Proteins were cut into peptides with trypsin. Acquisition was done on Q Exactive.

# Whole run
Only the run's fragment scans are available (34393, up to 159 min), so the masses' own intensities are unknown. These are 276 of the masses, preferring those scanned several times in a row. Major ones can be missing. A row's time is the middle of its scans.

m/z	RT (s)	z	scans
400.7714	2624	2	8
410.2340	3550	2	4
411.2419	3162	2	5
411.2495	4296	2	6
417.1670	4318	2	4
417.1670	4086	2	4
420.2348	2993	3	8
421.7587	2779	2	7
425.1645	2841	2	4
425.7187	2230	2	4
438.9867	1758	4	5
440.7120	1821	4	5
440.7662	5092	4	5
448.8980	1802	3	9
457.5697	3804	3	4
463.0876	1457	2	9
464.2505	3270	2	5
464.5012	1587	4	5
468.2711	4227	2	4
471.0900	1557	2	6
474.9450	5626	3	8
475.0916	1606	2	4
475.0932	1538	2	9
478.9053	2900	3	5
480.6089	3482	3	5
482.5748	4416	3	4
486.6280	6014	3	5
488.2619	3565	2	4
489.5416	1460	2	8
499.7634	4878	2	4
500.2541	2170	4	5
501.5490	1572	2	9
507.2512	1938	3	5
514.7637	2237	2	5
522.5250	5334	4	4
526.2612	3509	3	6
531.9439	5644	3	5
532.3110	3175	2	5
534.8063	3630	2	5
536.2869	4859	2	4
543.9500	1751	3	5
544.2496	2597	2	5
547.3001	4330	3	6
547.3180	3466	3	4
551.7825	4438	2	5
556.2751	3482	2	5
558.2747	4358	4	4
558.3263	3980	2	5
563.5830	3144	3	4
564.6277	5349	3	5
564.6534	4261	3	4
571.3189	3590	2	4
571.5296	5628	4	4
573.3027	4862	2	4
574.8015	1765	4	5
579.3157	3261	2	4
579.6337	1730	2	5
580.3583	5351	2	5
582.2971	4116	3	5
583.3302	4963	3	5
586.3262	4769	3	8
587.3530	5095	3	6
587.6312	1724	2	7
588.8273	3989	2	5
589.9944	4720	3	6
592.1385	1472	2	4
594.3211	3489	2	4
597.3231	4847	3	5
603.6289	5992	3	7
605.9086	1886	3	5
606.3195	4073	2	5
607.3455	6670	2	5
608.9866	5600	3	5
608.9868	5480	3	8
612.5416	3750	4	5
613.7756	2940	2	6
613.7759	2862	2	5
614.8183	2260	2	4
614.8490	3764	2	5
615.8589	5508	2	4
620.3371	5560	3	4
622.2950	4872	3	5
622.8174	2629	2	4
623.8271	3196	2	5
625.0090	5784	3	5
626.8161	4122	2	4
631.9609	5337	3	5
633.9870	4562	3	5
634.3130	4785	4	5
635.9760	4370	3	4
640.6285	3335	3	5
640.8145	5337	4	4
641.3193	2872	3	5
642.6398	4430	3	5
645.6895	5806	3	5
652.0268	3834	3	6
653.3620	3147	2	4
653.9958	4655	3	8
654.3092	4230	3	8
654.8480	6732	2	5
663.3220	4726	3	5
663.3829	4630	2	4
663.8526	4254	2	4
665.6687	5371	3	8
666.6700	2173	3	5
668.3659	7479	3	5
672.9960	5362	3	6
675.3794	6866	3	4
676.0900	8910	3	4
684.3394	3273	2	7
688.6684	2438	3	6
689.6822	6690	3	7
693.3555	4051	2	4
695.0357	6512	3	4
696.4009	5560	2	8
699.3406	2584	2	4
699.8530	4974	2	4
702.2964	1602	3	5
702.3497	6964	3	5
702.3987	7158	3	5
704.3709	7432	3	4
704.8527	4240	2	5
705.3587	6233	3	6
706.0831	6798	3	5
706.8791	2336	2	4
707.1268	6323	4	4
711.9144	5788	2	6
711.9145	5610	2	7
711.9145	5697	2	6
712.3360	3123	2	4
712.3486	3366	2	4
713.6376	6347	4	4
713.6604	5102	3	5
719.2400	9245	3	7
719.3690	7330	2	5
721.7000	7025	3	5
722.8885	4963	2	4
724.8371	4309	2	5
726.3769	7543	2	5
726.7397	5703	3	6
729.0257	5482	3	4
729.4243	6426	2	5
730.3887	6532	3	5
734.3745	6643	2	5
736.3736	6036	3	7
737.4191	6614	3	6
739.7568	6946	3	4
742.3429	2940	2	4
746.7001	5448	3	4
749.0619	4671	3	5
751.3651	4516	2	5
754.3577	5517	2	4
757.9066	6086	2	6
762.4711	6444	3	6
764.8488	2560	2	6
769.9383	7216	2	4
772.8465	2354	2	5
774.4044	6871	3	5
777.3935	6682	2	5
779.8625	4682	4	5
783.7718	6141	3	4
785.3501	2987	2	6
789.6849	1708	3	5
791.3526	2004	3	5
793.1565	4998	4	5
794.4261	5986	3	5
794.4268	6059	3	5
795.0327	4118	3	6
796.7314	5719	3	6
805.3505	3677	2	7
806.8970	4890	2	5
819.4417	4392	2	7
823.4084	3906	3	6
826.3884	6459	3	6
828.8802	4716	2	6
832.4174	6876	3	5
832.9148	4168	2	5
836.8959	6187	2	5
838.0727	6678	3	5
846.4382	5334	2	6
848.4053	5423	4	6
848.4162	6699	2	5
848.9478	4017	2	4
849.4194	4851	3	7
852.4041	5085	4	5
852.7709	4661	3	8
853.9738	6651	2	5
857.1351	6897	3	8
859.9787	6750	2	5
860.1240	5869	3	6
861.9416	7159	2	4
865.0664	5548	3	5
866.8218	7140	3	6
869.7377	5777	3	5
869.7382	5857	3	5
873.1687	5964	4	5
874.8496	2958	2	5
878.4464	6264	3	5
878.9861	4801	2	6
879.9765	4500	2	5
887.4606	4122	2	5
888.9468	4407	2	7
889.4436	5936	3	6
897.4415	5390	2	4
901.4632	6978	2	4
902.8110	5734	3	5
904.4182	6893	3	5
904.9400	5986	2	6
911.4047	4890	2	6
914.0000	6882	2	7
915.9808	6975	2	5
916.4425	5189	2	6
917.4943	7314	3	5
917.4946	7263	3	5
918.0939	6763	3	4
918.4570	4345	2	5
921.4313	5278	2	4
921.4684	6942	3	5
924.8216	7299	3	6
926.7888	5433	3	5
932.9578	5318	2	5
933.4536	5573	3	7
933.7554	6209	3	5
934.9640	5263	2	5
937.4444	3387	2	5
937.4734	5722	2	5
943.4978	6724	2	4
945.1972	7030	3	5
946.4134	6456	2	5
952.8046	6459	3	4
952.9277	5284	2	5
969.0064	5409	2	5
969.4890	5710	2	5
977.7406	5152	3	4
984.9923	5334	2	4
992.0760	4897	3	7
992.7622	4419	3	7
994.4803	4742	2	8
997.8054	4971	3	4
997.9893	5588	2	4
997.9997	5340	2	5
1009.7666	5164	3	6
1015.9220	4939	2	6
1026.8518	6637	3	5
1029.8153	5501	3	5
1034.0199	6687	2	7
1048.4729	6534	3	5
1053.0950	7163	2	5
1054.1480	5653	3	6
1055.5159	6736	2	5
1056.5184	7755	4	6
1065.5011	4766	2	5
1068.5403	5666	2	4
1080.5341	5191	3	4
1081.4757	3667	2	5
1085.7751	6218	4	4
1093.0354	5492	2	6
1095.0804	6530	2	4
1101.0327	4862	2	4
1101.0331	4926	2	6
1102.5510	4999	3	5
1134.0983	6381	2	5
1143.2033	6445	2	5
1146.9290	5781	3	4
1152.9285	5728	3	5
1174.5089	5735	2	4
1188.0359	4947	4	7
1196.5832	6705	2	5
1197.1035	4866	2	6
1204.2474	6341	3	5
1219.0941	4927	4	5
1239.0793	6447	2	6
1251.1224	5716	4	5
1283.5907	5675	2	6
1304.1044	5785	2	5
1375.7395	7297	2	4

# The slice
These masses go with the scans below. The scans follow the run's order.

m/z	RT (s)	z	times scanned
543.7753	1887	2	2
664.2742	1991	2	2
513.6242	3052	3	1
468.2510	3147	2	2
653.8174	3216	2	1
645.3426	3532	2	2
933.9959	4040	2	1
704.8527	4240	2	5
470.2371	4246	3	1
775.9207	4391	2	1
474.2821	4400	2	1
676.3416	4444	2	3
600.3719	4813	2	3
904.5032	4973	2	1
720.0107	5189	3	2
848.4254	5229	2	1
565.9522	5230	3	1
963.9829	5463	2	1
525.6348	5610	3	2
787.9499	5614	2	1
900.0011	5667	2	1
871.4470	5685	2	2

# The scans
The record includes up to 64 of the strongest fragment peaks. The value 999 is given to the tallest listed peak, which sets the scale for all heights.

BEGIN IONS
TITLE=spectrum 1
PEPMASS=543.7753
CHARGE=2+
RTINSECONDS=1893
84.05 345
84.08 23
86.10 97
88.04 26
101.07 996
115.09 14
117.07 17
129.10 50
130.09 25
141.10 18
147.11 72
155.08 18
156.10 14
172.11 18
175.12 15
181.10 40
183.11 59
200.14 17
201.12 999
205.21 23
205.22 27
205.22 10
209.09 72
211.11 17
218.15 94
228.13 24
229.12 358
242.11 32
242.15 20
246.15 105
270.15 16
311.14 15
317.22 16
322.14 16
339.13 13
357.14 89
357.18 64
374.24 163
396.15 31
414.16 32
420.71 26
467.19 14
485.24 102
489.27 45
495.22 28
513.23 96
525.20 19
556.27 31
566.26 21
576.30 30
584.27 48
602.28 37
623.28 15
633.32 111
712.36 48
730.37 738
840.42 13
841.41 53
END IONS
Top hit: DLQPGSDGVAK
Chance of being right: 99%
Annotated peaks:
84.05 → imm. Q-NH3
84.08 → imm. K-NH3
86.10 → imm. L/I
88.04 → a1
101.07 → imm. Q
129.10 → y1-H2O
130.09 → y1-NH3
147.11 → y1
155.08 → int PG
200.14 → y2-H2O
201.12 → a2
211.11 → b2-H2O
218.15 → y2
228.13 → int GVA
229.12 → b2
242.11 → int PGS
242.15 → int LQ
317.22 → y3
357.14 → int PGSD
357.18 → b3
374.24 → y4
414.16 → int PGSDG
420.71 → y9-H2O 2+
489.27 → y5
513.23 → int PGSDGV
576.30 → y6
633.32 → y7
712.36 → y8-H2O
730.37 → y8
840.42 → y9-H2O
841.41 → y9-NH3

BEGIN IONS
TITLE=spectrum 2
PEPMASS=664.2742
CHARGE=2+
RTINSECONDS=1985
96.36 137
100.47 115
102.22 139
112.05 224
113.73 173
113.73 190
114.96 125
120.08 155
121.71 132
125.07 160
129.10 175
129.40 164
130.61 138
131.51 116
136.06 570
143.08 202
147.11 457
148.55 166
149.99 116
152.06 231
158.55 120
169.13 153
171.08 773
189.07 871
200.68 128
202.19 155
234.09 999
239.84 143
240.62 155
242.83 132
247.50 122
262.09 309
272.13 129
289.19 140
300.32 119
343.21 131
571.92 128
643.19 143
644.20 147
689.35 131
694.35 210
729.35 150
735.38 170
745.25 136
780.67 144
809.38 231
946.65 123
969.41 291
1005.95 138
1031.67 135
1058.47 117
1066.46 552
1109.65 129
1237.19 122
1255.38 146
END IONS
Top hit: C(cam)TPC(cam)DGNSFAAK
Chance of being right: 99%
Annotated peaks:
120.08 → imm. F
129.10 → y1-H2O
147.11 → y1
234.09 → a2
262.09 → b2
289.19 → y3
694.35 → y7
809.38 → y8
969.41 → y9
1066.46 → y10

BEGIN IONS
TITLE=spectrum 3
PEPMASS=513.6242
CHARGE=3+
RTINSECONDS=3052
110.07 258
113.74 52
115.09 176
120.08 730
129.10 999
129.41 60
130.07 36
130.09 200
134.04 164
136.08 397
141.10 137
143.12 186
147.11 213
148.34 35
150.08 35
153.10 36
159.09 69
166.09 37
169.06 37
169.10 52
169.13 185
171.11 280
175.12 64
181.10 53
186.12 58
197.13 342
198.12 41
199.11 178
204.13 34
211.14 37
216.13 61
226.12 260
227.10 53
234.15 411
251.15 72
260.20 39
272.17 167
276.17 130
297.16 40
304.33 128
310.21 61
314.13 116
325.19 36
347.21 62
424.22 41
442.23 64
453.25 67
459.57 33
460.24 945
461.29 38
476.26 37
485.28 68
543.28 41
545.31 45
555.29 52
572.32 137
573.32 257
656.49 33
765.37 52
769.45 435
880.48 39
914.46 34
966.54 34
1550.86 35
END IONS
Top hit: FKAPQPTPVIPESK
Chance of being right: 99%
Annotated peaks:
120.08 → imm. F
129.10 → y1-H2O
130.09 → y1-NH3
141.10 → int AP-CO
147.11 → y1
169.10 → int AP
169.13 → int PV-CO
171.11 → int PT-CO
181.10 → int PT-H2O
197.13 → int PV
198.12 → int PQ-CO
199.11 → int PT
211.14 → int IP
216.13 → y2-H2O
226.12 → int PQ
227.10 → int PE
234.15 → y2
276.17 → b2
297.16 → int APQ
310.21 → int PVI
314.13 → int PES
347.21 → b3
424.22 → int PQPT
442.23 → y4-H2O
460.24 → y4
555.29 → b5-NH3
572.32 → b5
573.32 → y5
769.45 → y7
966.54 → b9

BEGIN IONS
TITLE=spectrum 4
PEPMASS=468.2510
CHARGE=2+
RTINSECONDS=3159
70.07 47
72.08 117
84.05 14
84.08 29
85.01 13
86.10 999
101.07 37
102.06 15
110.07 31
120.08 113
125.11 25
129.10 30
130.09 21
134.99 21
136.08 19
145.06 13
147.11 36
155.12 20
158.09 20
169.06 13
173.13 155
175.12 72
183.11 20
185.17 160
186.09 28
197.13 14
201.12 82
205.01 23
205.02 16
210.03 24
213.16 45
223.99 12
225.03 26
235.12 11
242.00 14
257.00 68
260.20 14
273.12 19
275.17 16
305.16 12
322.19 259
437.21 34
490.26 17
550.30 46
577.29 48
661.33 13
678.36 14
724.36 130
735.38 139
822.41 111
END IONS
Top hit: LSGQLDFR
Chance of being right: 99%
Annotated peaks:
84.05 → imm. Q-NH3
86.10 → imm. L/I
101.07 → imm. Q
120.08 → imm. F
145.06 → int SG
158.09 → y1-NH3
173.13 → a2
175.12 → y1
183.11 → b2-H2O
186.09 → int GQ
201.12 → b2
273.12 → int SGQ
305.16 → y2-NH3
322.19 → y2
437.21 → y3
550.30 → y4
661.33 → y5-NH3
678.36 → y5
735.38 → y6
822.41 → y7

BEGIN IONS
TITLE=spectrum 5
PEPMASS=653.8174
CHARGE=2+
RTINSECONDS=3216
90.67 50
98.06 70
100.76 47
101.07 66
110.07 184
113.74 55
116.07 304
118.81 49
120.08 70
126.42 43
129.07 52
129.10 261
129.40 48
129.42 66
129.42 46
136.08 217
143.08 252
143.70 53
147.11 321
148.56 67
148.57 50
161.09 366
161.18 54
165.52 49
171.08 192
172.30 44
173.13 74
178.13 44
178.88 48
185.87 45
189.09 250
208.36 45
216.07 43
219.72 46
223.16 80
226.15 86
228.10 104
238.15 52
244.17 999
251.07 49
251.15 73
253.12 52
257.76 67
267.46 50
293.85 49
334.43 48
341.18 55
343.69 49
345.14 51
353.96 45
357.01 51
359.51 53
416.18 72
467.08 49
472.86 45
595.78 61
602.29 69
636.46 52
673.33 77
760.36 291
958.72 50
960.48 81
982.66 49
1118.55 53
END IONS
Top hit: STGTSLSAWGDPK
Chance of being right: 99%
Annotated peaks:
129.10 → y1-H2O
147.11 → y1
161.09 → a2
171.08 → b2-H2O
189.09 → b2
226.15 → y2-H2O
228.10 → b3-H2O
244.17 → y2
341.18 → y3-H2O
416.18 → b5-H2O
602.29 → y5
673.33 → y6
760.36 → y7
960.48 → y9
1118.55 → y11

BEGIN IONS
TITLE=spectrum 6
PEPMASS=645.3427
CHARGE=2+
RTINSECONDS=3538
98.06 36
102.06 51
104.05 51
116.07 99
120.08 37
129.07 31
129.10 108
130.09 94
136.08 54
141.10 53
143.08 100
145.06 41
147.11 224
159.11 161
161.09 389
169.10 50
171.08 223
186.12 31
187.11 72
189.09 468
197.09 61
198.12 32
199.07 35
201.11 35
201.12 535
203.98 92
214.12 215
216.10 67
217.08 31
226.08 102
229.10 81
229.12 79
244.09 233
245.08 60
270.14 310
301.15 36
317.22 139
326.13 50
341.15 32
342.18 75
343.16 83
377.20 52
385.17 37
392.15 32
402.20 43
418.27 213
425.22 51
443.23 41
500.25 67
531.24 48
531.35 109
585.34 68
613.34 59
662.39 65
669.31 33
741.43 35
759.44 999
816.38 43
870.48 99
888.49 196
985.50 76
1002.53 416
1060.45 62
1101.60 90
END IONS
Top hit: TSVNEPMLTGIK
Chance of being right: 99%
Annotated peaks:
102.06 → imm. E
104.05 → imm. M
129.10 → y1-H2O
130.09 → y1-NH3
147.11 → y1
159.11 → int SV-CO
161.09 → a2
169.10 → int SV-H2O
171.08 → b2-H2O
186.12 → int VN-CO
187.11 → int SV
189.09 → b2
201.11 → int PM-CO
214.12 → int VN
216.10 → int NE-CO
226.08 → int NE-H2O
229.10 → int PM
244.09 → int NE
270.14 → b3-H2O
301.15 → int SVN
317.22 → y3
341.15 → int NEP
342.18 → int PML
343.16 → int VNE
385.17 → b4-NH3
402.20 → b4
418.27 → y4
443.23 → int PMLT
500.25 → int PMLTG
531.24 → b5
531.35 → y5
613.34 → int PMLTGI
662.39 → y6
741.43 → y7-H2O
759.44 → y7
870.48 → y8-H2O
888.49 → y8
985.50 → y9-NH3
1002.53 → y9
1101.60 → y10

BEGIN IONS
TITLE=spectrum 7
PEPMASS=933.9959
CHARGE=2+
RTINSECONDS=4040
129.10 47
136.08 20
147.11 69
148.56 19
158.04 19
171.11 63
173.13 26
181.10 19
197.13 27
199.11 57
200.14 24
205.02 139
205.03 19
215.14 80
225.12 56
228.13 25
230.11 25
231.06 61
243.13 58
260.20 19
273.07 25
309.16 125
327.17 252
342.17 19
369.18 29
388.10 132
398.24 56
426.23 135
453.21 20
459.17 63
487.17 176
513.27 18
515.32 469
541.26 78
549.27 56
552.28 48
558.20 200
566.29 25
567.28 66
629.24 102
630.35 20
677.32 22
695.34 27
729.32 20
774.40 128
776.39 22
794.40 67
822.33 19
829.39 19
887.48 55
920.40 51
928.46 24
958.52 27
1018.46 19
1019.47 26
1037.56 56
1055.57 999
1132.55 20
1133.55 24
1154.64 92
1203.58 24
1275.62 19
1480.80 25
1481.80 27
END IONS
Top hit: ELGSPTQVPALGSDPASLK
Chance of being right: 99%
Annotated peaks:
129.10 → y1-H2O
147.11 → y1
171.11 → int LG
181.10 → int PT-H2O
197.13 → int VP
199.11 → int PT
200.14 → int QV-CO
215.14 → a2
225.12 → b2-H2O
228.13 → int QV
230.11 → int TQ
243.13 → b2
260.20 → y2
309.16 → int PTQ-H2O
327.17 → int PTQ
369.18 → b4-H2O
426.23 → int PTQV
515.32 → y5
541.26 → int PALGSD
567.28 → b6-H2O
630.35 → y6
695.34 → b7-H2O
774.40 → y8
794.40 → b8-H2O
887.48 → y9
958.52 → y10
1037.56 → y11-H2O
1055.57 → y11
1154.64 → y12
1480.80 → y15
1481.80 → y15 isotope

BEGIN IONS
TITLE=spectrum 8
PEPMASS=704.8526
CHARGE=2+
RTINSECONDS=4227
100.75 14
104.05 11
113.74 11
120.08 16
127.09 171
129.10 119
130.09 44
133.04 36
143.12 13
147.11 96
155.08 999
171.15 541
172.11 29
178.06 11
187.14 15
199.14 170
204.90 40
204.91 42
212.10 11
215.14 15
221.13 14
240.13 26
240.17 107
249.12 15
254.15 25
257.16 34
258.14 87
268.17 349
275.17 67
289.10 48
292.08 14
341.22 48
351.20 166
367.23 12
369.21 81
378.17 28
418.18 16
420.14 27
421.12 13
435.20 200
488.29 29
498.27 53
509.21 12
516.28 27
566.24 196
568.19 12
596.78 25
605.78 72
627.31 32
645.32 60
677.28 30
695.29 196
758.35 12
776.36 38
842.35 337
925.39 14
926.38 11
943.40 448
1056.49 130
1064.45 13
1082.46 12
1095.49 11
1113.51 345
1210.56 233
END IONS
Top hit: VVPGLTFEMC(cam)QK
Chance of being right: 99%
Annotated peaks:
104.05 → imm. M
120.08 → imm. F
127.09 → int PG-CO
129.10 → y1-H2O
130.09 → y1-NH3
133.04 → imm. C(cam)
147.11 → y1
155.08 → int PG
171.15 → a2
187.14 → int LT-CO
199.14 → b2
215.14 → int LT
221.13 → int TF-CO
249.12 → int TF
254.15 → int VPG
257.16 → y2-H2O
258.14 → y2-NH3
268.17 → int PGL
275.17 → y2
289.10 → int C(cam)Q
292.08 → int MC(cam)
367.23 → int VPGL
369.21 → int PGLT
378.17 → int TFE
418.18 → y3-NH3
420.14 → int MC(cam)Q
421.12 → int EMC(cam)
435.20 → y3
509.21 → int TFEM
516.28 → int PGLTF
566.24 → y4
568.19 → int FEMC(cam)
596.78 → y10-H2O 2+
605.78 → y10 2+
645.32 → int PGLTFE
677.28 → y5-H2O
695.29 → y5
842.35 → y6
925.39 → y7-H2O
926.38 → y7-NH3
943.40 → y7
1056.49 → y8
1095.49 → y9-H2O
1113.51 → y9
1210.56 → y10

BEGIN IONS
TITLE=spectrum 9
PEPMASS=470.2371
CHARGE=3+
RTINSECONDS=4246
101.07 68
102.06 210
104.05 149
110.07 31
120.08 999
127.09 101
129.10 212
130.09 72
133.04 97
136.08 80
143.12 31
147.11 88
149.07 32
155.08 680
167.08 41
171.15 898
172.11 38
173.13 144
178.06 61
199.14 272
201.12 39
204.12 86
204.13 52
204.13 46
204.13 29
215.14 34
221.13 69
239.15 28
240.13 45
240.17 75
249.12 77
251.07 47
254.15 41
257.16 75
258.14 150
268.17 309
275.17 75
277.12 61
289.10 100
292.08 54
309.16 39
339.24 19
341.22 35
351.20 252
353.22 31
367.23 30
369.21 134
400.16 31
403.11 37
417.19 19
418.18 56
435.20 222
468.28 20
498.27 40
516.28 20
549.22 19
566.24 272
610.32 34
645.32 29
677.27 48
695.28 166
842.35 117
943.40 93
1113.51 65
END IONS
Same neutral mass as scan 8, in a different charge state and at about the same time. Recurring here: that scan's y1, y2, y3, y4, y5, y6, y7 and y9.
Top hit: VVPGLTFEMC(cam)QK
Chance of being right: 99%
Annotated peaks:
101.07 → imm. Q
102.06 → imm. E
104.05 → imm. M
120.08 → imm. F
127.09 → int PG-CO
129.10 → y1-H2O
130.09 → y1-NH3
133.04 → imm. C(cam)
147.11 → y1
155.08 → int PG
171.15 → a2
199.14 → b2
215.14 → int LT
221.13 → int TF-CO
249.12 → int TF
254.15 → int VPG
257.16 → y2-H2O
258.14 → y2-NH3
268.17 → int PGL
275.17 → y2
277.12 → int FE
289.10 → int C(cam)Q
292.08 → int MC(cam)
353.22 → b4
367.23 → int VPGL
369.21 → int PGLT
417.19 → y3-H2O
418.18 → y3-NH3
435.20 → y3
516.28 → int PGLTF
549.22 → y4-NH3
566.24 → y4
645.32 → int PGLTFE
677.27 → y5-H2O
695.28 → y5
842.35 → y6
943.40 → y7
1113.51 → y9

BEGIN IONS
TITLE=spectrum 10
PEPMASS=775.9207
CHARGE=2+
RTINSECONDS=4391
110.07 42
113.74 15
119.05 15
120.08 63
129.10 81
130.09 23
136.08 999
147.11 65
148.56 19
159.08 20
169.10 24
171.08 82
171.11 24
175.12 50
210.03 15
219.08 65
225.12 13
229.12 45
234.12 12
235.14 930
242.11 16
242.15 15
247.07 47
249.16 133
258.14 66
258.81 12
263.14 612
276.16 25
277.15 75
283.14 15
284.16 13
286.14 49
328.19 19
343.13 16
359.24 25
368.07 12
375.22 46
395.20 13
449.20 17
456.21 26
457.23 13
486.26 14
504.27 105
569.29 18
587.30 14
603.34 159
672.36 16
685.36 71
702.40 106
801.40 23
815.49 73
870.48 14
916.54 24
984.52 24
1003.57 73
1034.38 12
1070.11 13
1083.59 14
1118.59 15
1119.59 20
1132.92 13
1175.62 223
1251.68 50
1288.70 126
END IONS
Top hit: VYLGDSTLVVEVEK
Chance of being right: 99%
Annotated peaks:
129.10 → y1-H2O
130.09 → y1-NH3
136.08 → imm. Y
147.11 → y1
171.11 → int LG
229.12 → int VE
235.14 → a2
249.16 → int YL-CO
258.14 → y2-H2O
263.14 → b2
276.16 → y2
277.15 → int YL
286.14 → int LGD
328.19 → int VVE
375.22 → y3
449.20 → int YLGD
457.23 → int VEVE
486.26 → y4-H2O
504.27 → y4
603.34 → y5
702.40 → y6
815.49 → y7
916.54 → y8
1003.57 → y9
1118.59 → y10
1119.59 → y10 isotope
1175.62 → y11
1288.70 → y12

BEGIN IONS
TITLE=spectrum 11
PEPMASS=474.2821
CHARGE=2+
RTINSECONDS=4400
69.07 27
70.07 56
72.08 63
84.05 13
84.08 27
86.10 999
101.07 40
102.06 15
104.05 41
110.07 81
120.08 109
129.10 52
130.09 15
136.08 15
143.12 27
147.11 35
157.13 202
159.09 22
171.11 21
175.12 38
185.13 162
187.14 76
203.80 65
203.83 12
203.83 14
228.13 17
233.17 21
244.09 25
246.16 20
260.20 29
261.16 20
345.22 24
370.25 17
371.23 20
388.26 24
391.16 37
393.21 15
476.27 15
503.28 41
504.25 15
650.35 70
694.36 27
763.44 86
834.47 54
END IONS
Top hit: IALFDQLK
Chance of being right: 99%
Annotated peaks:
84.05 → imm. Q-NH3
84.08 → imm. K-NH3
86.10 → imm. L/I
101.07 → imm. Q
120.08 → imm. F
129.10 → y1-H2O
130.09 → y1-NH3
147.11 → y1
157.13 → a2
185.13 → b2
233.17 → int LF-CO
244.09 → int DQ
260.20 → y2
261.16 → int LF
370.25 → y3-H2O
371.23 → y3-NH3
388.26 → y3
391.16 → int FDQ
503.28 → y4
504.25 → int LFDQ
650.35 → y5
763.44 → y6
834.47 → y7

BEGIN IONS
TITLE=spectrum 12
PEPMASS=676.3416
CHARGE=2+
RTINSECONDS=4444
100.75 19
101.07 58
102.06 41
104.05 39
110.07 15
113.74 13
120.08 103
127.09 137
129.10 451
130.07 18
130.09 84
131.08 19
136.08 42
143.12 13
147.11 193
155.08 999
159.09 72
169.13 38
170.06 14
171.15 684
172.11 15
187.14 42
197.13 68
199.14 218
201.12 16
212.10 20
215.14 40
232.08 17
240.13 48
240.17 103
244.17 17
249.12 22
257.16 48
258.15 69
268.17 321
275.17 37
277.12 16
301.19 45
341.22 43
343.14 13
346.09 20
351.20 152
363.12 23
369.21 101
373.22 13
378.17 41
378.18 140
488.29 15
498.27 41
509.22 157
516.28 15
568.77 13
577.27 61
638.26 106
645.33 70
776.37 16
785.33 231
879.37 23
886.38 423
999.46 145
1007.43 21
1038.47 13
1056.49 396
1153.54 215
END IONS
Relative to scan 9, this peptide measures about 57.02 Da lighter. The peaks in common include that scan's b2, y1 and y2. Moved by the same mass: scan 9's y3 to 378.18, y4 to 509.22, y5 to 638.26, y6 to 785.33, y7 to 886.38.
Top hit: VVPGLTFEMCQK
Chance of being right: 99%
Annotated peaks:
101.07 → imm. Q
102.06 → imm. E
104.05 → imm. M
120.08 → imm. F
127.09 → int PG-CO
129.10 → y1-H2O
130.09 → y1-NH3
147.11 → y1
155.08 → int PG
169.13 → int VP-CO
171.15 → a2
187.14 → int LT-CO
197.13 → int VP
199.14 → b2
215.14 → int LT
232.08 → int CQ
249.12 → int TF
257.16 → y2-H2O
258.15 → y2-NH3
268.17 → int PGL
275.17 → y2
277.12 → int FE
363.12 → int MCQ
369.21 → int PGLT
378.17 → int TFE
378.18 → y3
509.22 → y4
516.28 → int PGLTF
577.27 → y10 2+
638.26 → y5
645.33 → int PGLTFE
785.33 → y6
886.38 → y7
999.46 → y8
1038.47 → y9-H2O
1056.49 → y9
1153.54 → y10

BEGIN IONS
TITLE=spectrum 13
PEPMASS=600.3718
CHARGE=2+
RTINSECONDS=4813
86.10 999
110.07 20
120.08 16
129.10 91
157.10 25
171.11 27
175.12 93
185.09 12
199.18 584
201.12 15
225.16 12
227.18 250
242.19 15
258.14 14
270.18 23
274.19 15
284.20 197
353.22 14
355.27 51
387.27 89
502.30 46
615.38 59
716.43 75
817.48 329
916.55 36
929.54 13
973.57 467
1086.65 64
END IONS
Top hit: none found

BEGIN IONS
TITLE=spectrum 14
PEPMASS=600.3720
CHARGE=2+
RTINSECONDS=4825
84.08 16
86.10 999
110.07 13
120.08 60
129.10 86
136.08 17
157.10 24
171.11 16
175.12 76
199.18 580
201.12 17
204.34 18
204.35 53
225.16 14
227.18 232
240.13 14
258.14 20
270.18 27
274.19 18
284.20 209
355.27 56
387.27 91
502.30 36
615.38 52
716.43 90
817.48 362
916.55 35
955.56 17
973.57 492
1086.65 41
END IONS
Top hit: unassigned

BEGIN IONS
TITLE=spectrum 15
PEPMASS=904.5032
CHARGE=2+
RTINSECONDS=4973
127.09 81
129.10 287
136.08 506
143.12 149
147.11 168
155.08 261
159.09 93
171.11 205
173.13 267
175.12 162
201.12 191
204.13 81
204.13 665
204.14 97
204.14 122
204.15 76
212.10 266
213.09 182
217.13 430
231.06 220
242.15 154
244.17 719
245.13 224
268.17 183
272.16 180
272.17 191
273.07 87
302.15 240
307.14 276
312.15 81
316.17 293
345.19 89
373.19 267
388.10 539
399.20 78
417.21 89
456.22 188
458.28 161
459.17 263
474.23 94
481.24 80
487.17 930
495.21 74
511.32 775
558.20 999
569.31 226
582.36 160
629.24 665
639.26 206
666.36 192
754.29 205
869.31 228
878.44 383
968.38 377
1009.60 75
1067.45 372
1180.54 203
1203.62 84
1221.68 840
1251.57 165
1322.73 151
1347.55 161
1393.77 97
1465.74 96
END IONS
Top hit: unassigned

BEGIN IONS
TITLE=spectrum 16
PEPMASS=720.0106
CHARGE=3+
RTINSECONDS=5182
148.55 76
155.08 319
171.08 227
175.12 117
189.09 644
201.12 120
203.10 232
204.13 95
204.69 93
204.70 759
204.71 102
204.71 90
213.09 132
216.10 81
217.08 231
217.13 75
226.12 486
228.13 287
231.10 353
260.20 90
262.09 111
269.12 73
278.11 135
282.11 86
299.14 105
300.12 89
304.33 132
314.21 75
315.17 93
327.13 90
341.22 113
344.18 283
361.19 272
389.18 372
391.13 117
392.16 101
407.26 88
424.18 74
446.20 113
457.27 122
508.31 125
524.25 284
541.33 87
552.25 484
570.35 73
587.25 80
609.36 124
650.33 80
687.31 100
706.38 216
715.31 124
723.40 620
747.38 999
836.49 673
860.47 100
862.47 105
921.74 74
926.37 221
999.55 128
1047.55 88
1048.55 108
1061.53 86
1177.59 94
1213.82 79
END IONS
Top hit: DTPGAYYYNNYLNTTFIK
Chance of being right: 90%
Annotated peaks:
189.09 → a2
204.13 → y3 2+
217.08 → b2
226.12 → int PGA
260.20 → y2
389.18 → int PGAY
392.16 → int YNN
407.26 → y3
424.18 → b5-H2O
508.31 → y4
552.25 → int PGAYY
587.25 → b6-H2O
609.36 → y5
706.38 → y6-NH3
715.31 → int PGAYYY
723.40 → y6
836.49 → y7
999.55 → y8

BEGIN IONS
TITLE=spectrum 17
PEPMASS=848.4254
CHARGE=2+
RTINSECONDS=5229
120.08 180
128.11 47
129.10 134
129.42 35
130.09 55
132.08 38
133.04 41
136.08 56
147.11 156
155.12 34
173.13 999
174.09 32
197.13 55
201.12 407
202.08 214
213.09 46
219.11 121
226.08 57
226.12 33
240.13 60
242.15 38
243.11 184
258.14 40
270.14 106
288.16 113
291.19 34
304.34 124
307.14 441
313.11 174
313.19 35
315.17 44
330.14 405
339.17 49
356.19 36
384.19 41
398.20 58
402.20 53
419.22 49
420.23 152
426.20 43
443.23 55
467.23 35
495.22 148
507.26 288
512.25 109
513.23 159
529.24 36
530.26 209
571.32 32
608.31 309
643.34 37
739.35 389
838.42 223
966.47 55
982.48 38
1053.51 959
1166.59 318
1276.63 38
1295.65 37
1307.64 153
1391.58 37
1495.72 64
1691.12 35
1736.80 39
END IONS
Top hit: SISNQISQVMTSLC(cam)K
Chance of being right: 99%
Annotated peaks:
129.10 → y1-H2O
130.09 → y1-NH3
133.04 → imm. C(cam)
147.11 → y1
173.13 → a2
174.09 → int SN-CO
201.12 → b2
202.08 → int SN
242.15 → int QI
243.11 → int NQ
270.14 → b3-H2O
288.16 → b3
307.14 → y2
315.17 → int ISN
330.14 → int SNQ
356.19 → int NQI
384.19 → b4-H2O
402.20 → b4
420.23 → y3
443.23 → int ISNQ
507.26 → y4
512.25 → b5-H2O
513.23 → b5-NH3
530.26 → b5
608.31 → y5
643.34 → b6
739.35 → y6
838.42 → y7
966.47 → y8
1053.51 → y9
1166.59 → y10
1276.63 → b12
1495.72 → y13

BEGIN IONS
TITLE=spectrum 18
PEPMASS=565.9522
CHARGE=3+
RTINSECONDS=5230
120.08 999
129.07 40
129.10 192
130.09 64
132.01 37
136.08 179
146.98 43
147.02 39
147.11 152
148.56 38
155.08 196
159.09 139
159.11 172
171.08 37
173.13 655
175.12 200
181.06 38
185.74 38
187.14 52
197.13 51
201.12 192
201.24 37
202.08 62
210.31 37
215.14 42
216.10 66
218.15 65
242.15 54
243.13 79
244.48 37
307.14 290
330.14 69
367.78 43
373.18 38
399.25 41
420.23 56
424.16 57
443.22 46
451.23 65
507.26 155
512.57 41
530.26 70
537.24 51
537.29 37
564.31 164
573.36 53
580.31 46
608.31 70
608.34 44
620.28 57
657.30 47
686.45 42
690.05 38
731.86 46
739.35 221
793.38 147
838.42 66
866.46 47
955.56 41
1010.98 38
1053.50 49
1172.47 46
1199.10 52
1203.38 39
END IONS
Same neutral mass as scan 17, at another charge and at about the same time. The peaks in common include that scan's y1, y2, y3, y4, y5, y6, y7 and y9.
Top hit: SISNQISQVMTSLC(cam)K
Chance of being right: 99%
Annotated peaks:
129.10 → y1-H2O
130.09 → y1-NH3
147.11 → y1
173.13 → a2
201.12 → b2
307.14 → y2
330.14 → int SNQ
420.23 → y3
443.22 → int ISNQ
507.26 → y4
530.26 → b5
608.31 → y5
739.35 → y6
838.42 → y7
1053.50 → y9
Likely interfering peptide: HDGNLTLEQIIEIAK [z=3] - y2 218.15, b4 424.16, b5 537.24, y5 573.36, y6 686.45

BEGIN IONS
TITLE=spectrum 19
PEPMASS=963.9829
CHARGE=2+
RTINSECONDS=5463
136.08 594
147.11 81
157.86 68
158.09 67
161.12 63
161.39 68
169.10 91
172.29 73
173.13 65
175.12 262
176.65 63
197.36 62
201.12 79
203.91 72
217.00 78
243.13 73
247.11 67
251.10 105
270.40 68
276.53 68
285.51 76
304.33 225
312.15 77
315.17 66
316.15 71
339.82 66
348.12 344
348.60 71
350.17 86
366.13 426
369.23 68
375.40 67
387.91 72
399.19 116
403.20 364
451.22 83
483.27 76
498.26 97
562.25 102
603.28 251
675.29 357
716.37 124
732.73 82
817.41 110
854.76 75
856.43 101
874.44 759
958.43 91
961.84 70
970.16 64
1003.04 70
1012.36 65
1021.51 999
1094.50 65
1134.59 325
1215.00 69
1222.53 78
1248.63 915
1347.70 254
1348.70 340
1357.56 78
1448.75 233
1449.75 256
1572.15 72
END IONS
Top hit: YSDLTVNLFGTLAENNR
Chance of being right: 99%
Annotated peaks:
136.08 → imm. Y
158.09 → y1-NH3
173.13 → int TV-CO
175.12 → y1
201.12 → int TV
251.10 → b2
315.17 → int TVN
316.15 → int SDL
348.12 → b3-H2O
366.13 → b3
403.20 → y3
562.25 → b5-H2O
603.28 → y5
716.37 → y6
817.41 → y7
856.43 → y8-H2O
874.44 → y8
1021.51 → y9
1134.59 → y10
1248.63 → y11
1347.70 → y12
1348.70 → y12 isotope
1448.75 → y13
1449.75 → y13 isotope

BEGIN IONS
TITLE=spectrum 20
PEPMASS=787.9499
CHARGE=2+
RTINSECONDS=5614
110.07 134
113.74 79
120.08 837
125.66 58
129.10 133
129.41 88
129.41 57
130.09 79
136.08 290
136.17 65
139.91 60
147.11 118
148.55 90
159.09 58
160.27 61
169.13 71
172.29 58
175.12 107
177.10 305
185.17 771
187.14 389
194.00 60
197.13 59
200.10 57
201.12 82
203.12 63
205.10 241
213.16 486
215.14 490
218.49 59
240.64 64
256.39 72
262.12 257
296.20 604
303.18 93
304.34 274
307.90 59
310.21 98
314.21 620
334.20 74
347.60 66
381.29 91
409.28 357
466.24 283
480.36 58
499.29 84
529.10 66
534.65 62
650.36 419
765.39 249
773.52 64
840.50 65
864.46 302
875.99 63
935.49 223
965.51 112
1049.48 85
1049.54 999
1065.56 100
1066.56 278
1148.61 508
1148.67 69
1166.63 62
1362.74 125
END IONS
Top hit: VITLVNAVDAIYQR
Chance of being right: 99%
Annotated peaks:
136.08 → imm. Y
175.12 → y1
185.17 → a2
187.14 → int IT-CO
197.13 → int IT-H2O
213.16 → b2
215.14 → int IT
296.20 → b3-H2O
303.18 → y2
314.21 → b3
409.28 → b4-H2O
466.24 → y3
650.36 → y5
765.39 → y6
864.46 → y7
935.49 → y8
1049.54 → y9
1148.61 → y10
1362.74 → y12

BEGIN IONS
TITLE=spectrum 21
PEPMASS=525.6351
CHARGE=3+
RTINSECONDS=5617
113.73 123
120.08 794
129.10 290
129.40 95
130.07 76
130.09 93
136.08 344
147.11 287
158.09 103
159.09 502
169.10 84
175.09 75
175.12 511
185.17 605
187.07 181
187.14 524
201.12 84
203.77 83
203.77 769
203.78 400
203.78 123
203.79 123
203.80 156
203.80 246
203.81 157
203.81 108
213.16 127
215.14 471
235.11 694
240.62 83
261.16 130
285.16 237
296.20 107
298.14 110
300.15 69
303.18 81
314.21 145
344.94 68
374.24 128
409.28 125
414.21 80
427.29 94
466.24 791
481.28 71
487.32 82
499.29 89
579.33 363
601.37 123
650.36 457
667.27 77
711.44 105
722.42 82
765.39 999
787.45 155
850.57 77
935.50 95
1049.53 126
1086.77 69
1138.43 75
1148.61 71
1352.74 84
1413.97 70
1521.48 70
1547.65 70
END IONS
The same neutral mass as scan 20, in a different charge state and at about the same time. The peaks in common include that scan's y1, y2, y3, y5, y6, y8, y9 and y10.
Top hit: VITLVNAVDAIYQR
Chance of being right: 99%
Annotated peaks:
136.08 → imm. Y
158.09 → y1-NH3
175.12 → y1
185.17 → a2
213.16 → b2
285.16 → int VNA
296.20 → b3-H2O
300.15 → int DAI
303.18 → y2
314.21 → b3
409.28 → b4-H2O
427.29 → b4
466.24 → y3
579.33 → y4
650.36 → y5
711.44 → b7
765.39 → y6
935.50 → y8
1049.53 → y9
1148.61 → y10

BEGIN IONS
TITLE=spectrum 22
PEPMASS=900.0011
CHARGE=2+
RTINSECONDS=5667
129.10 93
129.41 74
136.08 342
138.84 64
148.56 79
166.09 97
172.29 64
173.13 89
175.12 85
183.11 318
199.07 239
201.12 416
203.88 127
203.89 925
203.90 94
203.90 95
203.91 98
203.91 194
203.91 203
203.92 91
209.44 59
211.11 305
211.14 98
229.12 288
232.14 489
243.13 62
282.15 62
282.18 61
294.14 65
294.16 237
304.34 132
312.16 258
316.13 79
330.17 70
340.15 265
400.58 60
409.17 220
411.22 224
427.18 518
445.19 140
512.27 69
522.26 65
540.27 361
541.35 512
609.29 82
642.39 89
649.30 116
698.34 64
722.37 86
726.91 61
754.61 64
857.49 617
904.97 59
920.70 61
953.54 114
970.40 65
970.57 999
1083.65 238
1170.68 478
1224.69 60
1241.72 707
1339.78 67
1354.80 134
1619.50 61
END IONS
Top hit: EVESIASILNTTPLVGR
Chance of being right: 99%
Annotated peaks:
175.12 → y1
201.12 → a2
211.11 → b2-H2O
211.14 → int PL
229.12 → b2
232.14 → y2
330.17 → a3
340.15 → b3-H2O
427.18 → b4-H2O
445.19 → b4
540.27 → b5-H2O
541.35 → y5
642.39 → y6
698.34 → b7-H2O
857.49 → y8
953.54 → y9-NH3
970.57 → y9
1083.65 → y10
1170.68 → y11
1224.69 → y12-NH3
1241.72 → y12
1354.80 → y13

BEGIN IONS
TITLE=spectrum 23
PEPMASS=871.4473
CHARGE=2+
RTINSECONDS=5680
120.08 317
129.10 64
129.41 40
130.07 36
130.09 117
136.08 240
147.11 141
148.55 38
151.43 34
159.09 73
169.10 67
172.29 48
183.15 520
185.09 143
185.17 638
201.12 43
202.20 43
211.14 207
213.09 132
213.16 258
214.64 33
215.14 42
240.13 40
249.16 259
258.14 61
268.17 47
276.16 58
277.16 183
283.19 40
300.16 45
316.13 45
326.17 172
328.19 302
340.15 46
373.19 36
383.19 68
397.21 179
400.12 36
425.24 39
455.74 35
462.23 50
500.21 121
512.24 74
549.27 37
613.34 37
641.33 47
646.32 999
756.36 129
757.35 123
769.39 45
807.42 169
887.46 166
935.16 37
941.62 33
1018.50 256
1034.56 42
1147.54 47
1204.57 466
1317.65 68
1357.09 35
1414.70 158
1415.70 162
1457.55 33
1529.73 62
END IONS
Top hit: LVDPLGEMLQPSWEK
Chance of being right: 99%
Annotated peaks:
129.10 → y1-H2O
130.09 → y1-NH3
147.11 → y1
159.09 → imm. W
183.15 → int PL-CO
185.09 → int PS
185.17 → a2
211.14 → int PL
213.09 → int DP
213.16 → b2
258.14 → y2-H2O
268.17 → int PLG
276.16 → y2
300.16 → int LGE
316.13 → int WE
326.17 → int DPL
328.19 → b3
373.19 → int MLQ
383.19 → int DPLG
397.21 → int PLGE
425.24 → b4
462.23 → y3
500.21 → int PSWE
549.27 → y4
641.33 → int PLGEML
646.32 → y5
756.36 → y6-H2O
757.35 → y6-NH3
887.46 → y7
1018.50 → y8
1147.54 → y9
1204.57 → y10
1317.65 → y11
1414.70 → y12
1415.70 → y12 isotope
1529.73 → y13

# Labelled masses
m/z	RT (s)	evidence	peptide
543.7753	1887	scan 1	DLQPGSDGVAK
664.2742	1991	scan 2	C(cam)TPC(cam)DGNSFAAK
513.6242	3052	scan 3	FKAPQPTPVIPESK
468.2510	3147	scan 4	LSGQLDFR
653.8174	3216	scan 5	STGTSLSAWGDPK
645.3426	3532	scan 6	TSVNEPMLTGIK
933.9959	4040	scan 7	ELGSPTQVPALGSDPASLK
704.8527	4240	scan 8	VVPGLTFEMC(cam)QK
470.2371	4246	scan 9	VVPGLTFEMC(cam)QK
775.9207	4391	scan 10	VYLGDSTLVVEVEK
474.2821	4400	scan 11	IALFDQLK
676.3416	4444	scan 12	VVPGLTFEMCQK
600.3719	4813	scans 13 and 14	unlabelled
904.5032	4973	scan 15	unlabelled
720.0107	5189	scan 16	DTPGAYYYNNYLNTTFIK
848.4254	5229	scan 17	SISNQISQVMTSLC(cam)K
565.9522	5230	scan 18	SISNQISQVMTSLC(cam)K
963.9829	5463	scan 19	YSDLTVNLFGTLAENNR
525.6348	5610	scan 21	VITLVNAVDAIYQR
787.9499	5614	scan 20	VITLVNAVDAIYQR
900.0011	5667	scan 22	EVESIASILNTTPLVGR
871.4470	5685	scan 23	LVDPLGEMLQPSWEK